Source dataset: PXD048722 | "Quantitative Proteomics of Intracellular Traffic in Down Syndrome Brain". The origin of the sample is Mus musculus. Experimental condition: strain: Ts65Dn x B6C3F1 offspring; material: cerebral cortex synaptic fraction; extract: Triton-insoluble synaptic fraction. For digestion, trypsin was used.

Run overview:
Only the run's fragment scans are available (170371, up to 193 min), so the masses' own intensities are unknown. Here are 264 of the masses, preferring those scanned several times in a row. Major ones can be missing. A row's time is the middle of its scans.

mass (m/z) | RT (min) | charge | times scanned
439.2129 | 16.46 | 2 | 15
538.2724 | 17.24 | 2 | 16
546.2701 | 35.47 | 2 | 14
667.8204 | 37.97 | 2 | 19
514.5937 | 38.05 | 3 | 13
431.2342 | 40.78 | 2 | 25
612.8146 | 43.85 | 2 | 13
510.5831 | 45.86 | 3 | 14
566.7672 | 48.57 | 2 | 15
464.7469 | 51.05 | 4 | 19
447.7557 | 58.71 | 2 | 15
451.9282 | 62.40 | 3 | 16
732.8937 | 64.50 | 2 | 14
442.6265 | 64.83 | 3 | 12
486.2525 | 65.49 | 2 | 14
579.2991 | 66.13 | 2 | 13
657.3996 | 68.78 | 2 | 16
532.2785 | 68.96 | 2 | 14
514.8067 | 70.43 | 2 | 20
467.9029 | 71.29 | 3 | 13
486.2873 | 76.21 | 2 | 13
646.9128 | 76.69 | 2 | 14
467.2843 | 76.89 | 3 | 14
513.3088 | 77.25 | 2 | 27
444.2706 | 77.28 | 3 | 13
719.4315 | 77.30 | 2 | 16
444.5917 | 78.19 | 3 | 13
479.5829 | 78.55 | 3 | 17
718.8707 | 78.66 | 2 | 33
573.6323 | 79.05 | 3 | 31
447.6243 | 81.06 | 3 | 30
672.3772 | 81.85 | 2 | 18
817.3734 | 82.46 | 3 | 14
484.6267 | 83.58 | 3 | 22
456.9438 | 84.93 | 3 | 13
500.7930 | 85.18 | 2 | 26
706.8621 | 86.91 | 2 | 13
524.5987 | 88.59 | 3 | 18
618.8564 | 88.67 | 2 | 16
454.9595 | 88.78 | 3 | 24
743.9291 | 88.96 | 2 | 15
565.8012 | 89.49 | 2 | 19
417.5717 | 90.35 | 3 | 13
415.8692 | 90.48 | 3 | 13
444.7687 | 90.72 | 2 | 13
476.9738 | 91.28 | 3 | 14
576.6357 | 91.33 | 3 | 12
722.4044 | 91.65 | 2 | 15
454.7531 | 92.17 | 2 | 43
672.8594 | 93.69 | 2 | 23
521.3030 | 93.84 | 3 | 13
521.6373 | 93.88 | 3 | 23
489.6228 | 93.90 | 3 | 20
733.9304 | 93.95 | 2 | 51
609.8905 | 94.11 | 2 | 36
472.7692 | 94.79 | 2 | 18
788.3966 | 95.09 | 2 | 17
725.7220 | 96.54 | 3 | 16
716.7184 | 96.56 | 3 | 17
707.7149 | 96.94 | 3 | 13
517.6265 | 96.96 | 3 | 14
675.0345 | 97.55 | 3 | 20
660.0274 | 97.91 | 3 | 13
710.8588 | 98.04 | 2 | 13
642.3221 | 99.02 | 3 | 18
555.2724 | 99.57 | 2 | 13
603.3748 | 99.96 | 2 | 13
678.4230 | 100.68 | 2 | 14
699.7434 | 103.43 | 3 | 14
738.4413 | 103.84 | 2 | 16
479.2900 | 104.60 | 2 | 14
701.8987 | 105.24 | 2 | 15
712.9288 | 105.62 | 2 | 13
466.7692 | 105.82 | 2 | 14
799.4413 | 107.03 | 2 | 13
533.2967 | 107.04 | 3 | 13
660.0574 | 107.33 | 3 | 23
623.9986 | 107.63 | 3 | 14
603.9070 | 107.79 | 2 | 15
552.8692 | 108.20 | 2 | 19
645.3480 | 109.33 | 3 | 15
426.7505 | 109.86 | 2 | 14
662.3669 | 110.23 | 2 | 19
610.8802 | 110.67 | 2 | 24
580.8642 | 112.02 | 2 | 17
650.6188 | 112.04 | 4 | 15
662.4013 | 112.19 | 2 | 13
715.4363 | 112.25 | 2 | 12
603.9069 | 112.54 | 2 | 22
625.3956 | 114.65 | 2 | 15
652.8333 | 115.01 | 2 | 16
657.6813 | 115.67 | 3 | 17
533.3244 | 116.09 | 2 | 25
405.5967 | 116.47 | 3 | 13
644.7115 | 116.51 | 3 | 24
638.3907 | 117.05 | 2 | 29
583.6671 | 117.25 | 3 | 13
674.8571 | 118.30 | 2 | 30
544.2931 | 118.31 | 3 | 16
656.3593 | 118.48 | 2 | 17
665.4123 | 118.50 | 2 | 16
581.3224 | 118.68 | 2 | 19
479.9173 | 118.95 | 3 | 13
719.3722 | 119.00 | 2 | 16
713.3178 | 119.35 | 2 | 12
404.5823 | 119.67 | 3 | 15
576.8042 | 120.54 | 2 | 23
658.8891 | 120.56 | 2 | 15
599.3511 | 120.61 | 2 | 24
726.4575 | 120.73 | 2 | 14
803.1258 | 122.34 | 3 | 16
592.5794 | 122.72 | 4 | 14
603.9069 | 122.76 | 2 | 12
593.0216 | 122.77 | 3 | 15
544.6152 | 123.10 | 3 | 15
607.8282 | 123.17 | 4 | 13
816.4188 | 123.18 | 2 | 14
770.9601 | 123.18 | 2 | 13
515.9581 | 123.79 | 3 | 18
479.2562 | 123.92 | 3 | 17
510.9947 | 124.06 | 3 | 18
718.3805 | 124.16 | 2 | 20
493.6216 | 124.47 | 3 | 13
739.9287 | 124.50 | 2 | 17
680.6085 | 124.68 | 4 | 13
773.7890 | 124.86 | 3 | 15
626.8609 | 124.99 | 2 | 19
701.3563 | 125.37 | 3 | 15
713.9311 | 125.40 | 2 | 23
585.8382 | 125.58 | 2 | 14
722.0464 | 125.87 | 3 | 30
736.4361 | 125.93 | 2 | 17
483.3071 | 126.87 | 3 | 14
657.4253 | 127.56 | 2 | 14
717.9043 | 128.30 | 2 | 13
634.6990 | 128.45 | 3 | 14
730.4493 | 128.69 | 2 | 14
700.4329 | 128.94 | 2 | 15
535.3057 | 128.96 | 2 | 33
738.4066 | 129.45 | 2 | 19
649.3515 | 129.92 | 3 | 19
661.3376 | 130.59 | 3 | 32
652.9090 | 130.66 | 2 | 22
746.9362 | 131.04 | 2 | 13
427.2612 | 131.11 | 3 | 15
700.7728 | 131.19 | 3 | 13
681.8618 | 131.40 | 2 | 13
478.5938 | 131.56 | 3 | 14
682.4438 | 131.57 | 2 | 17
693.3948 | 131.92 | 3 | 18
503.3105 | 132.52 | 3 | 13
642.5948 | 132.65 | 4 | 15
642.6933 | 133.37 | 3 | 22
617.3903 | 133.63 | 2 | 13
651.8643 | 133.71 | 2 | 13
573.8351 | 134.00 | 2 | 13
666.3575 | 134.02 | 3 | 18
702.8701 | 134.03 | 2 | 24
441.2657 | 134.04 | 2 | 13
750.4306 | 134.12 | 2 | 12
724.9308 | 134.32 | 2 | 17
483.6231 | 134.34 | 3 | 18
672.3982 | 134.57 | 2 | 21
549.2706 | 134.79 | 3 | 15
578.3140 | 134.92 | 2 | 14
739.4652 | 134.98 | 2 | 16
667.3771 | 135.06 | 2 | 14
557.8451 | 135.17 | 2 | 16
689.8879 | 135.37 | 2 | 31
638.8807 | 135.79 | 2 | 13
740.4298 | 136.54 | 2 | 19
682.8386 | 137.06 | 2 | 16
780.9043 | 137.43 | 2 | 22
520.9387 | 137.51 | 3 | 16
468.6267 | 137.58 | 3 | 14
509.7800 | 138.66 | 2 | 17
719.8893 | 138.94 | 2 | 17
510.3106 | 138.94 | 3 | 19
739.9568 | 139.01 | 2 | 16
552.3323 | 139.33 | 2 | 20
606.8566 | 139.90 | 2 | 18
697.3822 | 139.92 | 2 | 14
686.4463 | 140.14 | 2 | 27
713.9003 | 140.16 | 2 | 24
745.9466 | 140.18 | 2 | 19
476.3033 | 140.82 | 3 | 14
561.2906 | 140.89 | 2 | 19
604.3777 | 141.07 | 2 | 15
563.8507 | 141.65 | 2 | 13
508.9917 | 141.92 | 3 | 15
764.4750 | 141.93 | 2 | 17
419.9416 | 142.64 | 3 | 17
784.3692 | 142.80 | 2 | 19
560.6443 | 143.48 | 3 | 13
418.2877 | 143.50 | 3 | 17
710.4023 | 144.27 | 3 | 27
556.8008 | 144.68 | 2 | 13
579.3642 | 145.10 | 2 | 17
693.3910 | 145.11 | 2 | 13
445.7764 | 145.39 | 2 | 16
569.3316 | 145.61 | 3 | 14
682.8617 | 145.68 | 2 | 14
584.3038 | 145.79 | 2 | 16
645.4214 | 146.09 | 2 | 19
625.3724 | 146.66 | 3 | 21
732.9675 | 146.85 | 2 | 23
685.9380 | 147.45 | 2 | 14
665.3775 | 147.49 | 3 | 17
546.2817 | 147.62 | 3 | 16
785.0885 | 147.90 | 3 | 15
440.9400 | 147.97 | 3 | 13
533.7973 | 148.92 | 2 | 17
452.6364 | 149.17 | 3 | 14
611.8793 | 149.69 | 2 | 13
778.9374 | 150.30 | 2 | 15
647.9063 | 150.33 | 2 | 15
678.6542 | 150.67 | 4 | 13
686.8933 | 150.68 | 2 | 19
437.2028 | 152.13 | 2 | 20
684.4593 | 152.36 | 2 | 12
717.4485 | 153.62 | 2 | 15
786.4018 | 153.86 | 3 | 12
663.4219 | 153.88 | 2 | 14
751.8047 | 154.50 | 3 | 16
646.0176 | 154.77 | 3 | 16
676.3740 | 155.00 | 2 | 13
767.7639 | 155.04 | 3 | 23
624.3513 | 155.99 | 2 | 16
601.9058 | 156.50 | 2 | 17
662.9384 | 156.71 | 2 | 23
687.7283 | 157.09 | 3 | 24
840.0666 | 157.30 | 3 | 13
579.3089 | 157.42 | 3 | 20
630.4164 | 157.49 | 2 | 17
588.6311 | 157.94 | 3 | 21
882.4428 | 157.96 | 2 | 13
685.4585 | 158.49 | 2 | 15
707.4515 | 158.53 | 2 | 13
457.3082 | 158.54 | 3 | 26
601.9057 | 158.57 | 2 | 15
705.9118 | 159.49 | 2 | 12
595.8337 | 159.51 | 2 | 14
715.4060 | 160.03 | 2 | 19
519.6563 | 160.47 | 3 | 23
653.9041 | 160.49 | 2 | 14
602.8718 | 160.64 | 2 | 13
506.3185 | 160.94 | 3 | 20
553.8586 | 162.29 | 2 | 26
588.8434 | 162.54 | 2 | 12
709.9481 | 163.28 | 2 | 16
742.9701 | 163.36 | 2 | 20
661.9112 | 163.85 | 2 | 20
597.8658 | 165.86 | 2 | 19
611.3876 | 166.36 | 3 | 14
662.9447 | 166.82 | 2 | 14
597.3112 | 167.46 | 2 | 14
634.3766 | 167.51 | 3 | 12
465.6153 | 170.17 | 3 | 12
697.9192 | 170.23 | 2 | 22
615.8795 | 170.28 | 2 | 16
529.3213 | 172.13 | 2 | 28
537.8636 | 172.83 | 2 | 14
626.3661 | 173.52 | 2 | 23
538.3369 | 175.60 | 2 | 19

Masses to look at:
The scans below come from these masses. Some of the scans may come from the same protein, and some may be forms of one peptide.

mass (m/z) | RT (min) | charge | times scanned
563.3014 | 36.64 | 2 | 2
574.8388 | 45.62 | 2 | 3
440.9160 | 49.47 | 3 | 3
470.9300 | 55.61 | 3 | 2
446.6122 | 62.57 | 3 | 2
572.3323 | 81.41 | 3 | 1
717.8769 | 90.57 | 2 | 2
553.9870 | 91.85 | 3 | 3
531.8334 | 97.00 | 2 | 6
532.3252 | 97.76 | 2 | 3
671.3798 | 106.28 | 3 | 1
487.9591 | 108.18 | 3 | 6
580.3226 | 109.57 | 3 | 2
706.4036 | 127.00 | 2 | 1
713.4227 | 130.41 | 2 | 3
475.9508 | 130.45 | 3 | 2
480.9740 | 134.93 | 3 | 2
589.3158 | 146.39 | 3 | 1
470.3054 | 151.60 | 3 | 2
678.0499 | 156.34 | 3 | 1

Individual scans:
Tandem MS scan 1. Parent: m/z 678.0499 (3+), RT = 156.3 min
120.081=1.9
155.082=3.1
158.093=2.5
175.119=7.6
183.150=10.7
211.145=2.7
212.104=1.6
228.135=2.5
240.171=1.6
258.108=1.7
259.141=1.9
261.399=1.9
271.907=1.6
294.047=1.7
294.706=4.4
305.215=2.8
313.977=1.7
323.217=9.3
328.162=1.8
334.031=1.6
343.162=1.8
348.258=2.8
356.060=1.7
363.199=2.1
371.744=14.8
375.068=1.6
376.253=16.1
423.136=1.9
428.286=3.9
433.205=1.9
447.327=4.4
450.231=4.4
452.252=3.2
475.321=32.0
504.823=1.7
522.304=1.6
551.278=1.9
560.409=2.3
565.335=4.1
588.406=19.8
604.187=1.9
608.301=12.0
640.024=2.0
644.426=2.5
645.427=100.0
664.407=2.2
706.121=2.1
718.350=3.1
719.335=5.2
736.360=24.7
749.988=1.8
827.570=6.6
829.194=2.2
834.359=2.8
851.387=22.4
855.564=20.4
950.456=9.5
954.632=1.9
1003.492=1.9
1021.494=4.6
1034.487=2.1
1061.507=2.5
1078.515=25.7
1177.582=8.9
Matched peaks:
175.12,y1
363.20,y3
450.23,y4
551.28,y5
608.30,y6
736.36,y7
851.39,y8
950.46,y9
1021.49,y10
1078.52,y11
1177.58,y12
376.25,b1
475.32,b2
588.41,b3
645.43,b4
855.56,b6
954.63,b7
158.09,y1-17
259.14,y2-17
433.21,y4-17
718.35,y7-18
719.34,y7-17
834.36,y8-17
1003.49,y10-18
348.26,a1
447.33,a2
560.41,a3
827.57,a6
155.08,internal GP
183.15,internal PL-28
211.15,internal PL
228.14,internal VGA
343.16,internal VDQ
305.22,whole tag
First choice: [+304.2071]-AVLGPLVGAVDQGTSSTR
Probability correct: 99%
Source protein: Glycerol kinase (Gk, Q64516)

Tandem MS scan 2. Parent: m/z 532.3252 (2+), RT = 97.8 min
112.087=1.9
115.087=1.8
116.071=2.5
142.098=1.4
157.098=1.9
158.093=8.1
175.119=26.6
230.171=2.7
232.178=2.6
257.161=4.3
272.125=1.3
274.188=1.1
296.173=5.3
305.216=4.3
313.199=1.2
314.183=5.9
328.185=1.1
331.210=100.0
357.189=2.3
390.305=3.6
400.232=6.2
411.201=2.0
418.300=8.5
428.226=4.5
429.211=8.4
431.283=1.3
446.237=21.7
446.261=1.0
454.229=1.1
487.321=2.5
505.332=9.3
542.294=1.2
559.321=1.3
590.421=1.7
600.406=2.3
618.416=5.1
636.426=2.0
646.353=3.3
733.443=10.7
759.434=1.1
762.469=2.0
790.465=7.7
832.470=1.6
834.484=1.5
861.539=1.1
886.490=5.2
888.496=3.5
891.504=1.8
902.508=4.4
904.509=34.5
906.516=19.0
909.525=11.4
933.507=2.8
Matched peaks:
175.12,y1
274.19,y2
331.21,y3
446.24,y4
559.32,y5
646.35,y6
418.30,b1
505.33,b2
618.42,b3
733.44,b4
790.47,b5
158.09,y1-17
257.16,y2-17
313.20,y3-18
314.18,y3-17
428.23,y4-18
429.21,y4-17
542.29,y5-17
487.32,b2-18
600.41,b3-18
390.31,a1
590.42,a3
762.47,a5
157.10,internal GV
272.13,internal N[+0.9840]GV
112.09,immonium R-17
305.22,whole tag
First choice: [+304.2071]-LSLN[+0.9840]GVR
Probability correct: 99%
Source protein: Serine/threonine-protein kinase MARK2 (Mark2, Q05512) (or a close relative)

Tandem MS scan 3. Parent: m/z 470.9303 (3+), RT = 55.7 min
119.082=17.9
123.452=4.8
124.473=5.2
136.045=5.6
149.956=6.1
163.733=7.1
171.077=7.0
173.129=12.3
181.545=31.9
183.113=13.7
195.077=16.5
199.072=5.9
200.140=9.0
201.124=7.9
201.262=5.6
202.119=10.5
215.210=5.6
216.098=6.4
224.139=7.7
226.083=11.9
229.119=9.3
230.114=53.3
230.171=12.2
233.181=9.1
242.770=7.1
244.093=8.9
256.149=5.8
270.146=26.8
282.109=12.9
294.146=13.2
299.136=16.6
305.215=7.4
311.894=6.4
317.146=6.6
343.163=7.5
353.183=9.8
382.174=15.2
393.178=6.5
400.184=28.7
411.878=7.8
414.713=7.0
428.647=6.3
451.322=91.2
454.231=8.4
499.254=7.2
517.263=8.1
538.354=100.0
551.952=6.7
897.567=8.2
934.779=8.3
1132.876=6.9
Matched peaks:
451.32,y1
538.35,y2
230.11,b2
317.15,b3
517.26,b5
299.14,b3-18
400.18,b4-18
499.25,b5-18
202.12,a2
173.13,internal TV-28
183.11,internal TV-18
201.12,internal TV
216.10,internal QS
226.08,internal EN-18
229.12,internal VE
244.09,internal EN
343.16,internal VEN
305.22,whole tag
First choice: TQSTVENLSK[+304.2071]
Probability correct: 99%
Source protein: Glycerol kinase (Gk, Q64516)

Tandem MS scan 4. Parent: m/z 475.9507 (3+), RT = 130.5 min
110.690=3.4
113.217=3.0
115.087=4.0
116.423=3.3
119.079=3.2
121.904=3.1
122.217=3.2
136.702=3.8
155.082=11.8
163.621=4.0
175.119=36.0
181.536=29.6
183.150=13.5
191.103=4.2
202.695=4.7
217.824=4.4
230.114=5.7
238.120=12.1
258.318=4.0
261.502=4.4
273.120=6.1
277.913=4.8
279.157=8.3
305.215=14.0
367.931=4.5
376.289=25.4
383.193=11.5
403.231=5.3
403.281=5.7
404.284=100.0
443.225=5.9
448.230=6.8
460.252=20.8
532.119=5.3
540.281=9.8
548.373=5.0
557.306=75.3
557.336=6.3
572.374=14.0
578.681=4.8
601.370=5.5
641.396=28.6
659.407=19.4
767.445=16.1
Matched peaks:
175.12,y1
403.23,y3
460.25,y4
557.31,y5
279.16,y5^2+
767.45,y7
404.28,b1
572.37,b3
659.41,b4
273.12,y2-17
443.23,y4-17
540.28,y5-17
641.40,b4-18
376.29,a1
155.08,internal PG
383.19,internal PGLD
305.22,whole tag
First choice: [+304.2071]-VPASPLPGLDR
Probability correct: 99%
Source protein: Serine/threonine-protein kinase MARK2 (Mark2, Q05512)

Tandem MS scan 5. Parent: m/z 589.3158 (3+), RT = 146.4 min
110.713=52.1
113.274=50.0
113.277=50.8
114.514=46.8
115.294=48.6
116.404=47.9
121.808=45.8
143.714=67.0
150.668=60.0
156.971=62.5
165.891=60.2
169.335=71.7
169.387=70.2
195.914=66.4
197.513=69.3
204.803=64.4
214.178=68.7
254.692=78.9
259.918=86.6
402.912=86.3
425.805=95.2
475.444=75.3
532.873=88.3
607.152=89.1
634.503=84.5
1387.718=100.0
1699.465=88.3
Matched peaks: no assignments
First choice: no peptide assigned

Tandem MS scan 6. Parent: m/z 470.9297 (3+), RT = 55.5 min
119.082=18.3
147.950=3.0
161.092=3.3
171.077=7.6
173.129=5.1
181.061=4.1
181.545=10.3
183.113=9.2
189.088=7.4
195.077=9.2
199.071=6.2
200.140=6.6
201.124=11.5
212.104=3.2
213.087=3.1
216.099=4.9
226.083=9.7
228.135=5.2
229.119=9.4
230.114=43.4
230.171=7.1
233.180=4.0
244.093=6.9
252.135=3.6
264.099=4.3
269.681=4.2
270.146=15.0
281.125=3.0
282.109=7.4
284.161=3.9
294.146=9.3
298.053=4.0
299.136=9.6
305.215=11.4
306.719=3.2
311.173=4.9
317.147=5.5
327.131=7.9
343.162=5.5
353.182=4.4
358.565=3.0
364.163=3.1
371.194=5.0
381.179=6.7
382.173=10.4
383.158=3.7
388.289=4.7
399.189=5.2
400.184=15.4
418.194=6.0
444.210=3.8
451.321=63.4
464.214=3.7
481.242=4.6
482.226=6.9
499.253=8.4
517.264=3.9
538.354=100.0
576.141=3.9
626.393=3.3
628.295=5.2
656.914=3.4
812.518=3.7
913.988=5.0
The same precursor as scan 3 and at about the same time. Recurring here: that scan's b2, b3, b5, y1 and y2.
Matched peaks:
451.32,y1
538.35,y2
269.68,y2^2+
230.11,b2
317.15,b3
418.19,b4
517.26,b5
212.10,b2-18
213.09,b2-17
299.14,b3-18
400.18,b4-18
499.25,b5-18
628.30,b6-18
161.09,internal ST-28
171.08,internal ST-18
173.13,internal TV-28
183.11,internal TV-18
189.09,internal ST
200.14,internal NL-28
201.12,internal TV
216.10,internal QS
226.08,internal EN-18
228.14,internal NL
229.12,internal VE
244.09,internal EN
343.16,internal VEN
444.21,internal TVEN
305.22,whole tag
First choice: TQSTVENLSK[+304.2071]
Probability correct: 99%
Source protein: Glycerol kinase (Gk, Q64516)

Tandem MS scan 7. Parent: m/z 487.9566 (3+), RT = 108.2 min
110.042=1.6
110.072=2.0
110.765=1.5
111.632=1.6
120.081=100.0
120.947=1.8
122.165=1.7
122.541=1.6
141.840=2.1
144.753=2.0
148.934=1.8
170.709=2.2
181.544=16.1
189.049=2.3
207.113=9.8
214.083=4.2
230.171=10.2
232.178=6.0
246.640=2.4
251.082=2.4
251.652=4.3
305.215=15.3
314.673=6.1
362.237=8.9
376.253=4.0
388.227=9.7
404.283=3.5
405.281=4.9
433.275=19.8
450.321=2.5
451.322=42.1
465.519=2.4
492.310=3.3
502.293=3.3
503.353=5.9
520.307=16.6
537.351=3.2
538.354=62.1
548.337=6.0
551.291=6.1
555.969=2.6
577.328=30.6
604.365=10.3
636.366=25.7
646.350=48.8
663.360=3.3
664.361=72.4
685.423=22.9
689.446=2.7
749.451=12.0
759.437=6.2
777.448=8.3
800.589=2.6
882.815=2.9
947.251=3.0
Matched peaks:
451.32,y1
538.35,y2
685.42,y3
362.24,b1
433.28,b2
520.31,b3
577.33,b4
664.36,b5
777.45,b6
502.29,b3-18
646.35,b5-18
759.44,b6-18
405.28,a2
492.31,a3
636.37,a5
749.45,a6
120.08,immonium F
305.22,whole tag
First choice: [+304.2071]-GASGSIFSK[+304.2071]
Probability correct: 99%
Source protein: Serine/threonine-protein kinase MARK2 (Mark2, Q05512)

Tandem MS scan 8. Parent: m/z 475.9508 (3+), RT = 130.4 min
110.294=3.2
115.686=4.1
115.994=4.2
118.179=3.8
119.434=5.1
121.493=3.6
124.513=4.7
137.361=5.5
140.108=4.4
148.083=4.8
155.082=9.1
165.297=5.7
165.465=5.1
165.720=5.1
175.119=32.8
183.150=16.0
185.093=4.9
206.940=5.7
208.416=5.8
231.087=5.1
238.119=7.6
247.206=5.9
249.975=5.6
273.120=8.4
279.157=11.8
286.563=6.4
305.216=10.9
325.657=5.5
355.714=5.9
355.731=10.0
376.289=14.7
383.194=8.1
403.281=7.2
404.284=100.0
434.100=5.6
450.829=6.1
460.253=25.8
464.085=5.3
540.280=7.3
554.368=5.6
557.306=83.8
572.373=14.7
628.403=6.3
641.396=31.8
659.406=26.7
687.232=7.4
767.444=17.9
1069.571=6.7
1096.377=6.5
The same precursor as scan 4 and at about the same time. Shared peaks include scan 4's b1, b3, b4, y1, y4, y5, y5^2+ and y7.
Matched peaks:
175.12,y1
460.25,y4
557.31,y5
279.16,y5^2+
767.44,y7
404.28,b1
572.37,b3
659.41,b4
273.12,y2-17
540.28,y5-17
554.37,b3-18
641.40,b4-18
376.29,a1
155.08,internal PG
185.09,internal SP
383.19,internal PGLD
305.22,whole tag
First choice: [+304.2071]-VPASPLPGLDR
Probability correct: 99%
Source protein: Serine/threonine-protein kinase MARK2 (Mark2, Q05512)

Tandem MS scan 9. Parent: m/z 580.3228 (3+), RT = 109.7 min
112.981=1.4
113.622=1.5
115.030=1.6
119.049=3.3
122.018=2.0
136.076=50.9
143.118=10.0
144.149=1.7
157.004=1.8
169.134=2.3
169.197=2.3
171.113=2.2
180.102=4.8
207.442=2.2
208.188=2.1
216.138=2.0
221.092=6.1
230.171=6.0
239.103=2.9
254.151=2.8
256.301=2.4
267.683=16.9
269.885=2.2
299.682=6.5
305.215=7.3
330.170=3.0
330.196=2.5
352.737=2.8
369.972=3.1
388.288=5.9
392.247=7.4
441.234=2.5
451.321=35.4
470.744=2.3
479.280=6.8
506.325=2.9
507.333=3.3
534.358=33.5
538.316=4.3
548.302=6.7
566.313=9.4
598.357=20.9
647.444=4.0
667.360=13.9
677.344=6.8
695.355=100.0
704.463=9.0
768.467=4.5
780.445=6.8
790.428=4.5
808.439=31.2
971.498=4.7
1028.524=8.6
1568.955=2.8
Matched peaks:
451.32,y1
598.36,y2
299.68,y2^2+
768.47,y4
392.25,b1
479.28,b2
566.31,b3
695.36,b4
808.44,b5
971.50,b6
1028.52,b7
534.36,y2-64
267.68,y2-64^2+
647.44,y3-64
704.46,y4-64
548.30,b3-18
677.34,b4-18
790.43,b5-18
538.32,a3
667.36,a4
780.45,a5
143.12,internal GL-28
171.11,internal GL
221.09,internal YG
136.08,immonium Y
305.22,whole tag
First choice: [+304.2071]-SSSEIYGLM[+15.9949]K[+304.2071]
Probability correct: 99%
Source protein: Glycerol kinase (Gk, Q64516)

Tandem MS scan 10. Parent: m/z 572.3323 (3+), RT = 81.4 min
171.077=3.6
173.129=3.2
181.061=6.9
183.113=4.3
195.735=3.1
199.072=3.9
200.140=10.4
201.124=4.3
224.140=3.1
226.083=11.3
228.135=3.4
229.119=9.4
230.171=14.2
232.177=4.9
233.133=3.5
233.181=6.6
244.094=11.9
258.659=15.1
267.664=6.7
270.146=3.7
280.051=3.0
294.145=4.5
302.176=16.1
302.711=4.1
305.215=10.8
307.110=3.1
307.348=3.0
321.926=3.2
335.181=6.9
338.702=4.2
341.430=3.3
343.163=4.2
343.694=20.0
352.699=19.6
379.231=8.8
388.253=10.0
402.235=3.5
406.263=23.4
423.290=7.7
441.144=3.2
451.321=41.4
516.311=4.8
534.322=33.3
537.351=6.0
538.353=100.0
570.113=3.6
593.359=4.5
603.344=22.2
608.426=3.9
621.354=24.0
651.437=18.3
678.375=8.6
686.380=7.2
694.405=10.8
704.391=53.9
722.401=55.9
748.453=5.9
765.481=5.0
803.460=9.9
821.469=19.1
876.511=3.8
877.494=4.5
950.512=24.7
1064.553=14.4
Compared with scan 3, this peptide measures about 304.21 Da heavier. The peaks in common include that scan's y1 and y2. Shifted by that mass: that scan's b2 to 534.32, b3 to 621.35, b5 to 821.47.
Matched peaks:
451.32,y1
538.35,y2
651.44,y3
765.48,y4
406.26,b1
534.32,b2
621.35,b3
722.40,b4
821.47,b5
950.51,b6
1064.55,b7
748.45,y4-17
876.51,y5-18
877.49,y5-17
516.31,b2-18
603.34,b3-18
704.39,b4-18
803.46,b5-18
593.36,a3
694.41,a4
173.13,internal TV-28
183.11,internal TV-18
200.14,internal NL-28
201.12,internal TV
226.08,internal EN-18
228.14,internal NL
229.12,internal VE
244.09,internal EN
343.16,internal VEN
305.22,whole tag
First choice: [+304.2071]-TQSTVENLSK[+304.2071]
Probability correct: 99%
Source protein: Glycerol kinase (Gk, Q64516)

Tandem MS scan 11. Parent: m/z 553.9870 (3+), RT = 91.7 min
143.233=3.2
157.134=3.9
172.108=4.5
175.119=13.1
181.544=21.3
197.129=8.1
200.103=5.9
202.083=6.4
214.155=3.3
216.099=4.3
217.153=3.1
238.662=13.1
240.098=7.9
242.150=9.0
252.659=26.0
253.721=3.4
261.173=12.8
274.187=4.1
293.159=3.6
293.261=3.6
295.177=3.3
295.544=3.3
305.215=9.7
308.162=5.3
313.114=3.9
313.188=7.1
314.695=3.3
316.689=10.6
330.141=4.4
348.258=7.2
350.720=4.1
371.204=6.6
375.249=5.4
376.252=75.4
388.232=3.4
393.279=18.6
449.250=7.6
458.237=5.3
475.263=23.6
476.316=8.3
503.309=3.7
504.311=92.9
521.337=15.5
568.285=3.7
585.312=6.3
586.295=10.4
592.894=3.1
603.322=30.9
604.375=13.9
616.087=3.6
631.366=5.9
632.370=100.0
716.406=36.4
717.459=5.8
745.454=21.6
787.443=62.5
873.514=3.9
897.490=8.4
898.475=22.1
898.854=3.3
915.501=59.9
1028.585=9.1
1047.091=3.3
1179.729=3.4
Matched peaks:
175.12,y1
274.19,y2
388.23,y3
475.26,y4
603.32,y5
716.41,y6
787.44,y7
915.50,y8
1028.59,y9
376.25,b1
504.31,b2
632.37,b3
745.45,b4
873.51,b5
371.20,y3-17
458.24,y4-17
585.31,y5-18
586.30,y5-17
293.16,y5-18^2+
897.49,y8-18
898.48,y8-17
449.25,y8-18^2+
348.26,a1
476.32,a2
604.38,a3
717.46,a4
172.11,internal QA-28
200.10,internal QA
202.08,internal SN
214.16,internal QI-28
216.10,internal QS
242.15,internal QI
313.19,internal IQA
330.14,internal QSN
305.22,whole tag
First choice: [+304.2071]-AQQIQALQSNVR
Probability correct: 99%
Source protein: Fibrinogen alpha chain (Fga, E9PV24)

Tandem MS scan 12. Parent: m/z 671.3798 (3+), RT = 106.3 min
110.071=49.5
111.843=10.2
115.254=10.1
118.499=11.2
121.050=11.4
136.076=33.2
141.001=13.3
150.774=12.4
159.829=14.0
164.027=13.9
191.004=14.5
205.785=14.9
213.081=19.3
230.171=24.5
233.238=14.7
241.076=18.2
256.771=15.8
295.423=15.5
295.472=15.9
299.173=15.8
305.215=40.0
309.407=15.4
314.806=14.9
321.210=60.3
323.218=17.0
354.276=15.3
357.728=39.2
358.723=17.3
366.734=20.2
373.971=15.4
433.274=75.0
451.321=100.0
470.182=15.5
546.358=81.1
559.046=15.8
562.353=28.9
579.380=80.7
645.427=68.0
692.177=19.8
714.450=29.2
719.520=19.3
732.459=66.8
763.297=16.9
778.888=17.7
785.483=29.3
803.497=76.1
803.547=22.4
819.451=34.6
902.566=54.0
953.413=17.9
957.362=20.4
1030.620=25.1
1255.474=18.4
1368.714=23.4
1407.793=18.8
Matched peaks:
451.32,y1
579.38,y2
358.72,y3^2+
819.45,y4
433.27,b1
546.36,b2
645.43,b3
732.46,b4
803.50,b5
902.57,b6
1030.62,b7
562.35,y2-17
714.45,b4-18
785.48,b5-18
213.08,internal CH-28
241.08,internal CH
299.17,internal AVQ
110.07,immonium H
136.08,immonium Y
305.22,whole tag
First choice: [+304.2071]-QIVSAVQYCHQK[+304.2071]
Probability correct: 99%
Source protein: Serine/threonine-protein kinase MARK2 (Mark2, Q05512) (or a close relative)

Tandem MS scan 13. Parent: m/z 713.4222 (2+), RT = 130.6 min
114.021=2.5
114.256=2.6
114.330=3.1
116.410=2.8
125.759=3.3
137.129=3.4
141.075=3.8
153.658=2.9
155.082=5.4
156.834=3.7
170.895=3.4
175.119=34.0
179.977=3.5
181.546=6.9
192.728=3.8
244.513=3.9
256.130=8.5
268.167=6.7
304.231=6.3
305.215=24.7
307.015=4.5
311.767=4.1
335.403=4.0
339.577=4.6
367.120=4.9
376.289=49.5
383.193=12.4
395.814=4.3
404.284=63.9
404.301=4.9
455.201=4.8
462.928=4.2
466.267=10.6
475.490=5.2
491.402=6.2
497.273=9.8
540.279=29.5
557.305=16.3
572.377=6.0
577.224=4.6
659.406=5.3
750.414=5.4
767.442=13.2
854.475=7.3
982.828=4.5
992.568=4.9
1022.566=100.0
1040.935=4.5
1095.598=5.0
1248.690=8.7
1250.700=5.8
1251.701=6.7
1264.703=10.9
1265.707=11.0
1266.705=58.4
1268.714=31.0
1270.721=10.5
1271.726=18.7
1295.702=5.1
The same neutral mass as scan 4, in a different charge state and at about the same time. Recurring here: scan 4's b1, b3, b4, y1, y5 and y7.
Matched peaks:
175.12,y1
557.31,y5
767.44,y7
854.48,y8
1022.57,y10
404.28,b1
572.38,b3
659.41,b4
540.28,y5-17
750.41,y7-17
376.29,a1
155.08,internal PG
256.13,internal PAS
268.17,internal LPG
383.19,internal PGLD
466.27,internal PASPL
305.22,whole tag
First choice: [+304.2071]-VPASPLPGLDR
Probability correct: 99%
Source protein: Serine/threonine-protein kinase MARK2 (Mark2, Q05512)

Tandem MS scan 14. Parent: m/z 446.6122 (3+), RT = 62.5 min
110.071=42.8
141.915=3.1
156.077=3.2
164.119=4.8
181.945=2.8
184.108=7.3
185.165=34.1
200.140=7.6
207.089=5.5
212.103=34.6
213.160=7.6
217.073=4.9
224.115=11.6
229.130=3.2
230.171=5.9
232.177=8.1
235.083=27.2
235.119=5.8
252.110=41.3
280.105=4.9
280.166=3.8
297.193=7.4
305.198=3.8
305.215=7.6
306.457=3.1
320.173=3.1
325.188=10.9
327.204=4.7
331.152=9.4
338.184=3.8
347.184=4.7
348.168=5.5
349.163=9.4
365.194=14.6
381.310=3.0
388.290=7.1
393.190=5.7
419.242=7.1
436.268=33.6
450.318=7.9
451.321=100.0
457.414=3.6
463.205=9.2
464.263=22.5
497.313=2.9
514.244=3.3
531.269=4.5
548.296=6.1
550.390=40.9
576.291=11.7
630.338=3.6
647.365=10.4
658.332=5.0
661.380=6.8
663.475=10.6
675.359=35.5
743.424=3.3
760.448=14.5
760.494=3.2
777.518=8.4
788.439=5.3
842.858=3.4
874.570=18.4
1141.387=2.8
Matched peaks:
451.32,y1
550.39,y2
663.48,y3
777.52,y4
874.57,y5
213.16,b2
327.20,b3
464.26,b4
675.36,b6
338.18,b6^2+
788.44,b7
760.49,y4-17
658.33,b6-17
185.17,a2
436.27,a4
647.37,a6
760.45,a7
184.11,internal PN-28
212.10,internal PN
224.12,internal NH-28
235.12,internal HP
252.11,internal NH
325.19,internal PNI
349.16,internal NHP
365.19,internal LNH
463.21,internal NHPN
110.07,immonium H
305.22,whole tag
First choice: VLNHPNIVK[+304.2071]
Probability correct: 99%
Source protein: Serine/threonine-protein kinase MARK2 (Mark2, Q05512)

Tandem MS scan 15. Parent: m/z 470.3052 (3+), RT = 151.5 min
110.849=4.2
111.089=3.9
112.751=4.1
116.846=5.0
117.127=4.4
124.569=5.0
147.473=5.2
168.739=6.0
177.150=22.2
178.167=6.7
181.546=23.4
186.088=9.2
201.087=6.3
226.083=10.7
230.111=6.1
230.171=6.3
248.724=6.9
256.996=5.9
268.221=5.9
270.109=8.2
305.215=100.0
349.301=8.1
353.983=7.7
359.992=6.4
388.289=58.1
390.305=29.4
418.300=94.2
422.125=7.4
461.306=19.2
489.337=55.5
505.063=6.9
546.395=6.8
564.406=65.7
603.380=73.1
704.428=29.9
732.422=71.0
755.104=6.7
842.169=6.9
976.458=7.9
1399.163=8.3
Matched peaks:
564.41,y2
418.30,b1
489.34,b2
603.38,b3
732.42,b4
546.40,y2-18
390.31,a1
704.43,a4
186.09,internal AN
305.22,whole tag
First choice: [+304.2071]-IANELK[+304.2071]L
Probability correct: 90%
Source protein: Serine/threonine-protein kinase MARK2 (Mark2, Q05512) (or a close relative)

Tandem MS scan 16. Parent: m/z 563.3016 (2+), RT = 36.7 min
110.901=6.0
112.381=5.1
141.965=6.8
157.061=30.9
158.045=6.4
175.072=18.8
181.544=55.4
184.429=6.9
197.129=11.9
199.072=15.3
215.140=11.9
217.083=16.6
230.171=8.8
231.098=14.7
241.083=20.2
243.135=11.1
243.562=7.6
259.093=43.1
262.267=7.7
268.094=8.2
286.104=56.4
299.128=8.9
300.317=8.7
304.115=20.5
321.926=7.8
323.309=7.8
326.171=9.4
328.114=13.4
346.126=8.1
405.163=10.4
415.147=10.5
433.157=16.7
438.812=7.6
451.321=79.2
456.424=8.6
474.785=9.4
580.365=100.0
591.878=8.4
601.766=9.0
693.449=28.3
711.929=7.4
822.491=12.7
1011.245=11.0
Matched peaks:
451.32,y1
580.37,y2
693.45,y3
822.49,y4
175.07,b2
304.12,b3
433.16,b4
157.06,b2-18
286.10,b3-18
415.15,b4-18
405.16,a4
199.07,internal SE-18
215.14,internal EI-28
217.08,internal SE
231.10,internal EE-28
241.08,internal EE-18
243.14,internal EI
259.09,internal EE
328.11,internal SEE-18
346.13,internal SEE
First choice: SSEEIEK[+304.2071]
Probability correct: 70%
Other candidates: SSEELEK[+304.2071], 25%
The sequence fits with Ile and with Leu.
Source protein: Glycerol kinase (Gk, Q64516) (or a close relative)

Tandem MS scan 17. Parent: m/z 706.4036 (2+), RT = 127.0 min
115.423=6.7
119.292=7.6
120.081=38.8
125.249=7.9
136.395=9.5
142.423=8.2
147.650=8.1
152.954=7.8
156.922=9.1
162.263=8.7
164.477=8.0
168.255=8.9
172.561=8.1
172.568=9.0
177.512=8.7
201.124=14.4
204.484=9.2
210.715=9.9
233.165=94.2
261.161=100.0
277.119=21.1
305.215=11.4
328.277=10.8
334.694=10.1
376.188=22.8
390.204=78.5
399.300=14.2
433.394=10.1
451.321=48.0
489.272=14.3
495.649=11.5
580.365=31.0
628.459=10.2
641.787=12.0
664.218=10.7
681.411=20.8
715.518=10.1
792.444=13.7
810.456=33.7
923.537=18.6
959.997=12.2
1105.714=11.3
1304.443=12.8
Matched peaks:
451.32,y1
580.37,y2
681.41,y3
810.46,y4
923.54,y5
261.16,b2
390.20,b3
489.27,b4
792.44,y4-18
233.17,a2
277.12,internal FE
376.19,internal FEV
120.08,immonium F
305.22,whole tag
First choice: LFEVIETEK[+304.2071]
Probability correct: 99%
Source protein: Serine/threonine-protein kinase MARK2 (Mark2, Q05512) (or a close relative)

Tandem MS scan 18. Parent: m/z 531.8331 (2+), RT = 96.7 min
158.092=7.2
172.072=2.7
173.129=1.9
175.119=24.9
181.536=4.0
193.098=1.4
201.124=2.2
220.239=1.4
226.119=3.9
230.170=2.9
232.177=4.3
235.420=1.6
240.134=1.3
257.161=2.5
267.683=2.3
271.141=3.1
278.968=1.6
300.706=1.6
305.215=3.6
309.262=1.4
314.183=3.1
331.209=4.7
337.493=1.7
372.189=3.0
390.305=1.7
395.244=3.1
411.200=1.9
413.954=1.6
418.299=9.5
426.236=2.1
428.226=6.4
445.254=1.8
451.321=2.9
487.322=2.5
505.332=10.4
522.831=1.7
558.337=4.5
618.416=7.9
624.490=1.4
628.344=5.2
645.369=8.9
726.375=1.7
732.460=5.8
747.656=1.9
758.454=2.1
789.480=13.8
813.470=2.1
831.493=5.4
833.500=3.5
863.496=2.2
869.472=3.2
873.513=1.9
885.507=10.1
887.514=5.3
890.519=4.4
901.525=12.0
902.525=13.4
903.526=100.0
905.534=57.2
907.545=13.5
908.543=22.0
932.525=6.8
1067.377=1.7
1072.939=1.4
Against scan 2, this peptide measures about 0.98 Da lighter. The peaks in common include that scan's b1, b2, b3, y1 and y3. Shifted by that mass: that scan's b4 to 732.46, b5 to 789.48, y4 to 445.25, y5 to 558.34, y6 to 645.37.
Matched peaks:
175.12,y1
331.21,y3
445.25,y4
558.34,y5
645.37,y6
418.30,b1
505.33,b2
618.42,b3
732.46,b4
789.48,b5
158.09,y1-17
257.16,y2-17
314.18,y3-17
428.23,y4-17
628.34,y6-17
487.32,b2-18
390.31,a1
522.83,prec-18^2+
271.14,internal NGV
372.19,internal SLNG
305.22,whole tag
First choice: [+304.2071]-LSLNGVR
Probability correct: 99%
Source protein: Serine/threonine-protein kinase MARK2 (Mark2, Q05512) (or a close relative)

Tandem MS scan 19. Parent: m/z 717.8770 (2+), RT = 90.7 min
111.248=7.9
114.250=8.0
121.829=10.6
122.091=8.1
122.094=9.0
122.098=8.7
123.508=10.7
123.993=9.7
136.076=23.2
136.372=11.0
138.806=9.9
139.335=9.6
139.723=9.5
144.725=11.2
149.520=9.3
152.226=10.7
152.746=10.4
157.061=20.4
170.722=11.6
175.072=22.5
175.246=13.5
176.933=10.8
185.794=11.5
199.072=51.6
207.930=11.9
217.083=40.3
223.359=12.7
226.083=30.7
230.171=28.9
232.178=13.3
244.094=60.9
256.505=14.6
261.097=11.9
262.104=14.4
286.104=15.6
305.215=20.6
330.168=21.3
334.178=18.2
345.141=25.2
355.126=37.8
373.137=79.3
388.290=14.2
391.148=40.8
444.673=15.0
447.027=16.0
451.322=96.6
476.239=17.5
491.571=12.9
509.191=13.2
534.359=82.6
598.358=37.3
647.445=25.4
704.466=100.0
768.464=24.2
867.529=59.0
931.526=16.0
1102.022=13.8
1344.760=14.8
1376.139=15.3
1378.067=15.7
Compared with scan 9, this peptide measures about 304.21 Da lighter. Shared peaks include that scan's y1, y2 and y4. Shifted by that mass: scan 9's b2 to 175.07, b3 to 262.10, b4 to 391.15.
Matched peaks:
451.32,y1
598.36,y2
768.46,y4
931.53,y5
175.07,b2
262.10,b3
391.15,b4
534.36,y2-64
647.45,y3-64
704.47,y4-64
867.53,y5-64
157.06,b2-18
244.09,b3-18
373.14,b4-18
330.17,internal SEI
334.18,internal IYG
136.08,immonium Y
305.22,whole tag
First choice: SSSEIYGLM[+15.9949]K[+304.2071]
Probability correct: 99%
Source protein: Glycerol kinase (Gk, Q64516)

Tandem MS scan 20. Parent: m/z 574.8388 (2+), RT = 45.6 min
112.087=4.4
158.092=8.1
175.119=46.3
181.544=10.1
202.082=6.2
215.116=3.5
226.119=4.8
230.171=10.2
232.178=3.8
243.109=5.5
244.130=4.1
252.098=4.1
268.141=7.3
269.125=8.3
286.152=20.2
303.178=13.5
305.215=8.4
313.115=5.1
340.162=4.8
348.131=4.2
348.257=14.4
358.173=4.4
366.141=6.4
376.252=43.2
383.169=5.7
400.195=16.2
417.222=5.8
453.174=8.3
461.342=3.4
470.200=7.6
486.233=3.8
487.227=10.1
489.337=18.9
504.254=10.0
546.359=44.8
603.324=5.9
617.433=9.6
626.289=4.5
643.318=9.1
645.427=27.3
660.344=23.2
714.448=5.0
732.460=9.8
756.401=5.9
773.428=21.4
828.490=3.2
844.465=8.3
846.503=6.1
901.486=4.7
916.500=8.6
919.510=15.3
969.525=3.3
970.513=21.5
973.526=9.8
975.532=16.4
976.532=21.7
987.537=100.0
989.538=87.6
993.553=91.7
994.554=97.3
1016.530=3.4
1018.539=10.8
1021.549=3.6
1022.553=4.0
Matched peaks:
175.12,y1
303.18,y2
417.22,y3
504.25,y4
603.32,y5
660.34,y6
773.43,y7
376.25,b1
489.34,b2
546.36,b3
645.43,b4
732.46,b5
846.50,b6
158.09,y1-17
286.15,y2-17
400.20,y3-17
487.23,y4-17
643.32,y6-17
756.40,y7-17
714.45,b5-18
828.49,b6-18
348.26,a1
461.34,a2
617.43,a4
226.12,internal GVS-18
244.13,internal GVS
358.17,internal GVSN
112.09,immonium R-17
305.22,whole tag
First choice: [+304.2071]-AIGVSNQR
Probability correct: 99%
Source protein: Glycerol kinase (Gk, Q64516) (or a close relative)

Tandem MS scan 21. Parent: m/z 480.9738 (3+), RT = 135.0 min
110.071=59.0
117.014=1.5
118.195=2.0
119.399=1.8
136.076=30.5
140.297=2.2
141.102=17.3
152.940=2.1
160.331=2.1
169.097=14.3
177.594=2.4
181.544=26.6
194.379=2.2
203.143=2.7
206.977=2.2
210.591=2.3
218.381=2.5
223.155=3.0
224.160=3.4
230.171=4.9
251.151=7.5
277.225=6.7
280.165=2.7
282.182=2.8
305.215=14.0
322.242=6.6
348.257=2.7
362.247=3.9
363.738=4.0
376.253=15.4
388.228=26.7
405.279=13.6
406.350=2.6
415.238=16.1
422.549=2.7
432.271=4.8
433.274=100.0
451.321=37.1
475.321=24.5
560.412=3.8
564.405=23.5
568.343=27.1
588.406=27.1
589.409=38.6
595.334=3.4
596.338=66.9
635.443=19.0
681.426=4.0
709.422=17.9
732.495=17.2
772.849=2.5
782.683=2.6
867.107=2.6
Matched peaks:
451.32,y1
564.41,y2
635.44,y3
732.50,y4
433.27,b1
596.34,b2
709.42,b3
405.28,a1
568.34,a2
681.43,a3
141.10,internal PA-28
169.10,internal PA
282.18,internal LPA
136.08,immonium Y
305.22,whole tag
First choice: [+304.2071]-QYLPALK[+304.2071]
Probability correct: 99%
Source protein: Fibrinogen alpha chain (Fga, E9PV24)

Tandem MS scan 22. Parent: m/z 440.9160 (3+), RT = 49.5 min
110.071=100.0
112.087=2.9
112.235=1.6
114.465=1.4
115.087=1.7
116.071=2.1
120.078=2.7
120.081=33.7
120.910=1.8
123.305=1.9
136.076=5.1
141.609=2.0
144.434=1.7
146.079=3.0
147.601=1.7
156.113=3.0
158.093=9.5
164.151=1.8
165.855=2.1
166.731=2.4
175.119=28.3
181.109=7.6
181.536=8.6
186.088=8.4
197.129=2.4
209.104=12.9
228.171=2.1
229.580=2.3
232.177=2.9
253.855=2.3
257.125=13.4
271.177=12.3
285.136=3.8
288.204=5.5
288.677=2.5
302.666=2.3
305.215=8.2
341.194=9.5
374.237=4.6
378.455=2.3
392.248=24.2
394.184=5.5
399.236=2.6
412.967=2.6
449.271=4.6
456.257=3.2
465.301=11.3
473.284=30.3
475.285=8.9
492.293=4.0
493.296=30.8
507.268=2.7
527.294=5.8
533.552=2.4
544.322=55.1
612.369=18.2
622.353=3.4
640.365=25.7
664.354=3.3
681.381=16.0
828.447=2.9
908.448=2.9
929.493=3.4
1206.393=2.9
Matched peaks:
175.12,y1
288.20,y2
473.28,y4
544.32,y5
681.38,y6
341.19,y6^2+
828.45,y7
929.49,y8
392.25,b1
493.30,b2
640.37,b3
158.09,y1-17
271.18,y2-17
399.24,y3-17
456.26,y4-17
527.29,y5-17
664.35,y6-17
475.29,b2-18
622.35,b3-18
465.30,a2
612.37,a3
181.11,internal HA-28
186.09,internal GQ
209.10,internal HA
257.13,internal AGQ
285.14,internal FH
394.18,internal HAGQ
110.07,immonium H
112.09,immonium R-17
120.08,immonium F
305.22,whole tag
First choice: [+304.2071]-STFHAGQLR
Probability correct: 99%
Source protein: Serine/threonine-protein kinase MARK2 (Mark2, Q05512)

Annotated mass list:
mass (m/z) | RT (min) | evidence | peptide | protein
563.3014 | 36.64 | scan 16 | SSEEIEK[+304.2071] (I or L uncertain) | Gk (or a close relative)
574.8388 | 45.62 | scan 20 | [+304.2071]-AIGVSNQR | Gk (or a close relative)
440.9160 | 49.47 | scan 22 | [+304.2071]-STFHAGQLR | Mark2
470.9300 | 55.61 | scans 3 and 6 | TQSTVENLSK[+304.2071] | Gk
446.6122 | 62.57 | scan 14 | VLNHPNIVK[+304.2071] | Mark2
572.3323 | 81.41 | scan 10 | [+304.2071]-TQSTVENLSK[+304.2071] | Gk
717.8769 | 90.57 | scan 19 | SSSEIYGLM[+15.9949]K[+304.2071] | Gk
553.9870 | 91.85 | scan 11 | [+304.2071]-AQQIQALQSNVR | Fga
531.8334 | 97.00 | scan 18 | [+304.2071]-LSLNGVR | Mark2 (or a close relative)
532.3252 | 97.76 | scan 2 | [+304.2071]-LSLN[+0.9840]GVR | Mark2 (or a close relative)
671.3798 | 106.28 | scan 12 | [+304.2071]-QIVSAVQYCHQK[+304.2071] | Mark2 (or a close relative)
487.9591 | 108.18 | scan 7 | [+304.2071]-GASGSIFSK[+304.2071] | Mark2
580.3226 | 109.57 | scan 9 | [+304.2071]-SSSEIYGLM[+15.9949]K[+304.2071] | Gk
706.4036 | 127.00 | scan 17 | LFEVIETEK[+304.2071] | Mark2 (or a close relative)
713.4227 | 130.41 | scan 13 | [+304.2071]-VPASPLPGLDR | Mark2
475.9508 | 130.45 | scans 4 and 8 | [+304.2071]-VPASPLPGLDR | Mark2
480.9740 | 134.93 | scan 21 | [+304.2071]-QYLPALK[+304.2071] | Fga
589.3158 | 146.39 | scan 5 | unassigned | -
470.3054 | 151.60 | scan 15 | [+304.2071]-IANELK[+304.2071]L | Mark2 (or a close relative)
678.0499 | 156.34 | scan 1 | [+304.2071]-AVLGPLVGAVDQGTSSTR | Gk

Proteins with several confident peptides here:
- Scans 1, 3, 6, 9, 10, 16, 19 and 20: 5 peptides of Glycerol kinase (Gk, Q64516). These scans cover residues 7-24, 87-94, 119-128, 235-244 and 347-353 of its 559 residues. 2 of the peptides could also come from a close relative.
- Scans 2, 4, 7, 8, 12, 13, 14, 15, 17, 18 and 22: 8 peptides of Serine/threonine-protein kinase MARK2 (Mark2, Q05512). These scans cover residues 106-123, 158-169, 450-460, 592-600, 626-634, 746-752 and 770-776 of its 776 residues. 4 of the peptides could also come from a close relative.
- Scans 11 and 21: 2 peptides of Fibrinogen alpha chain (Fga, E9PV24). These scans cover residues 150-161 and 220-226 of its 789 residues.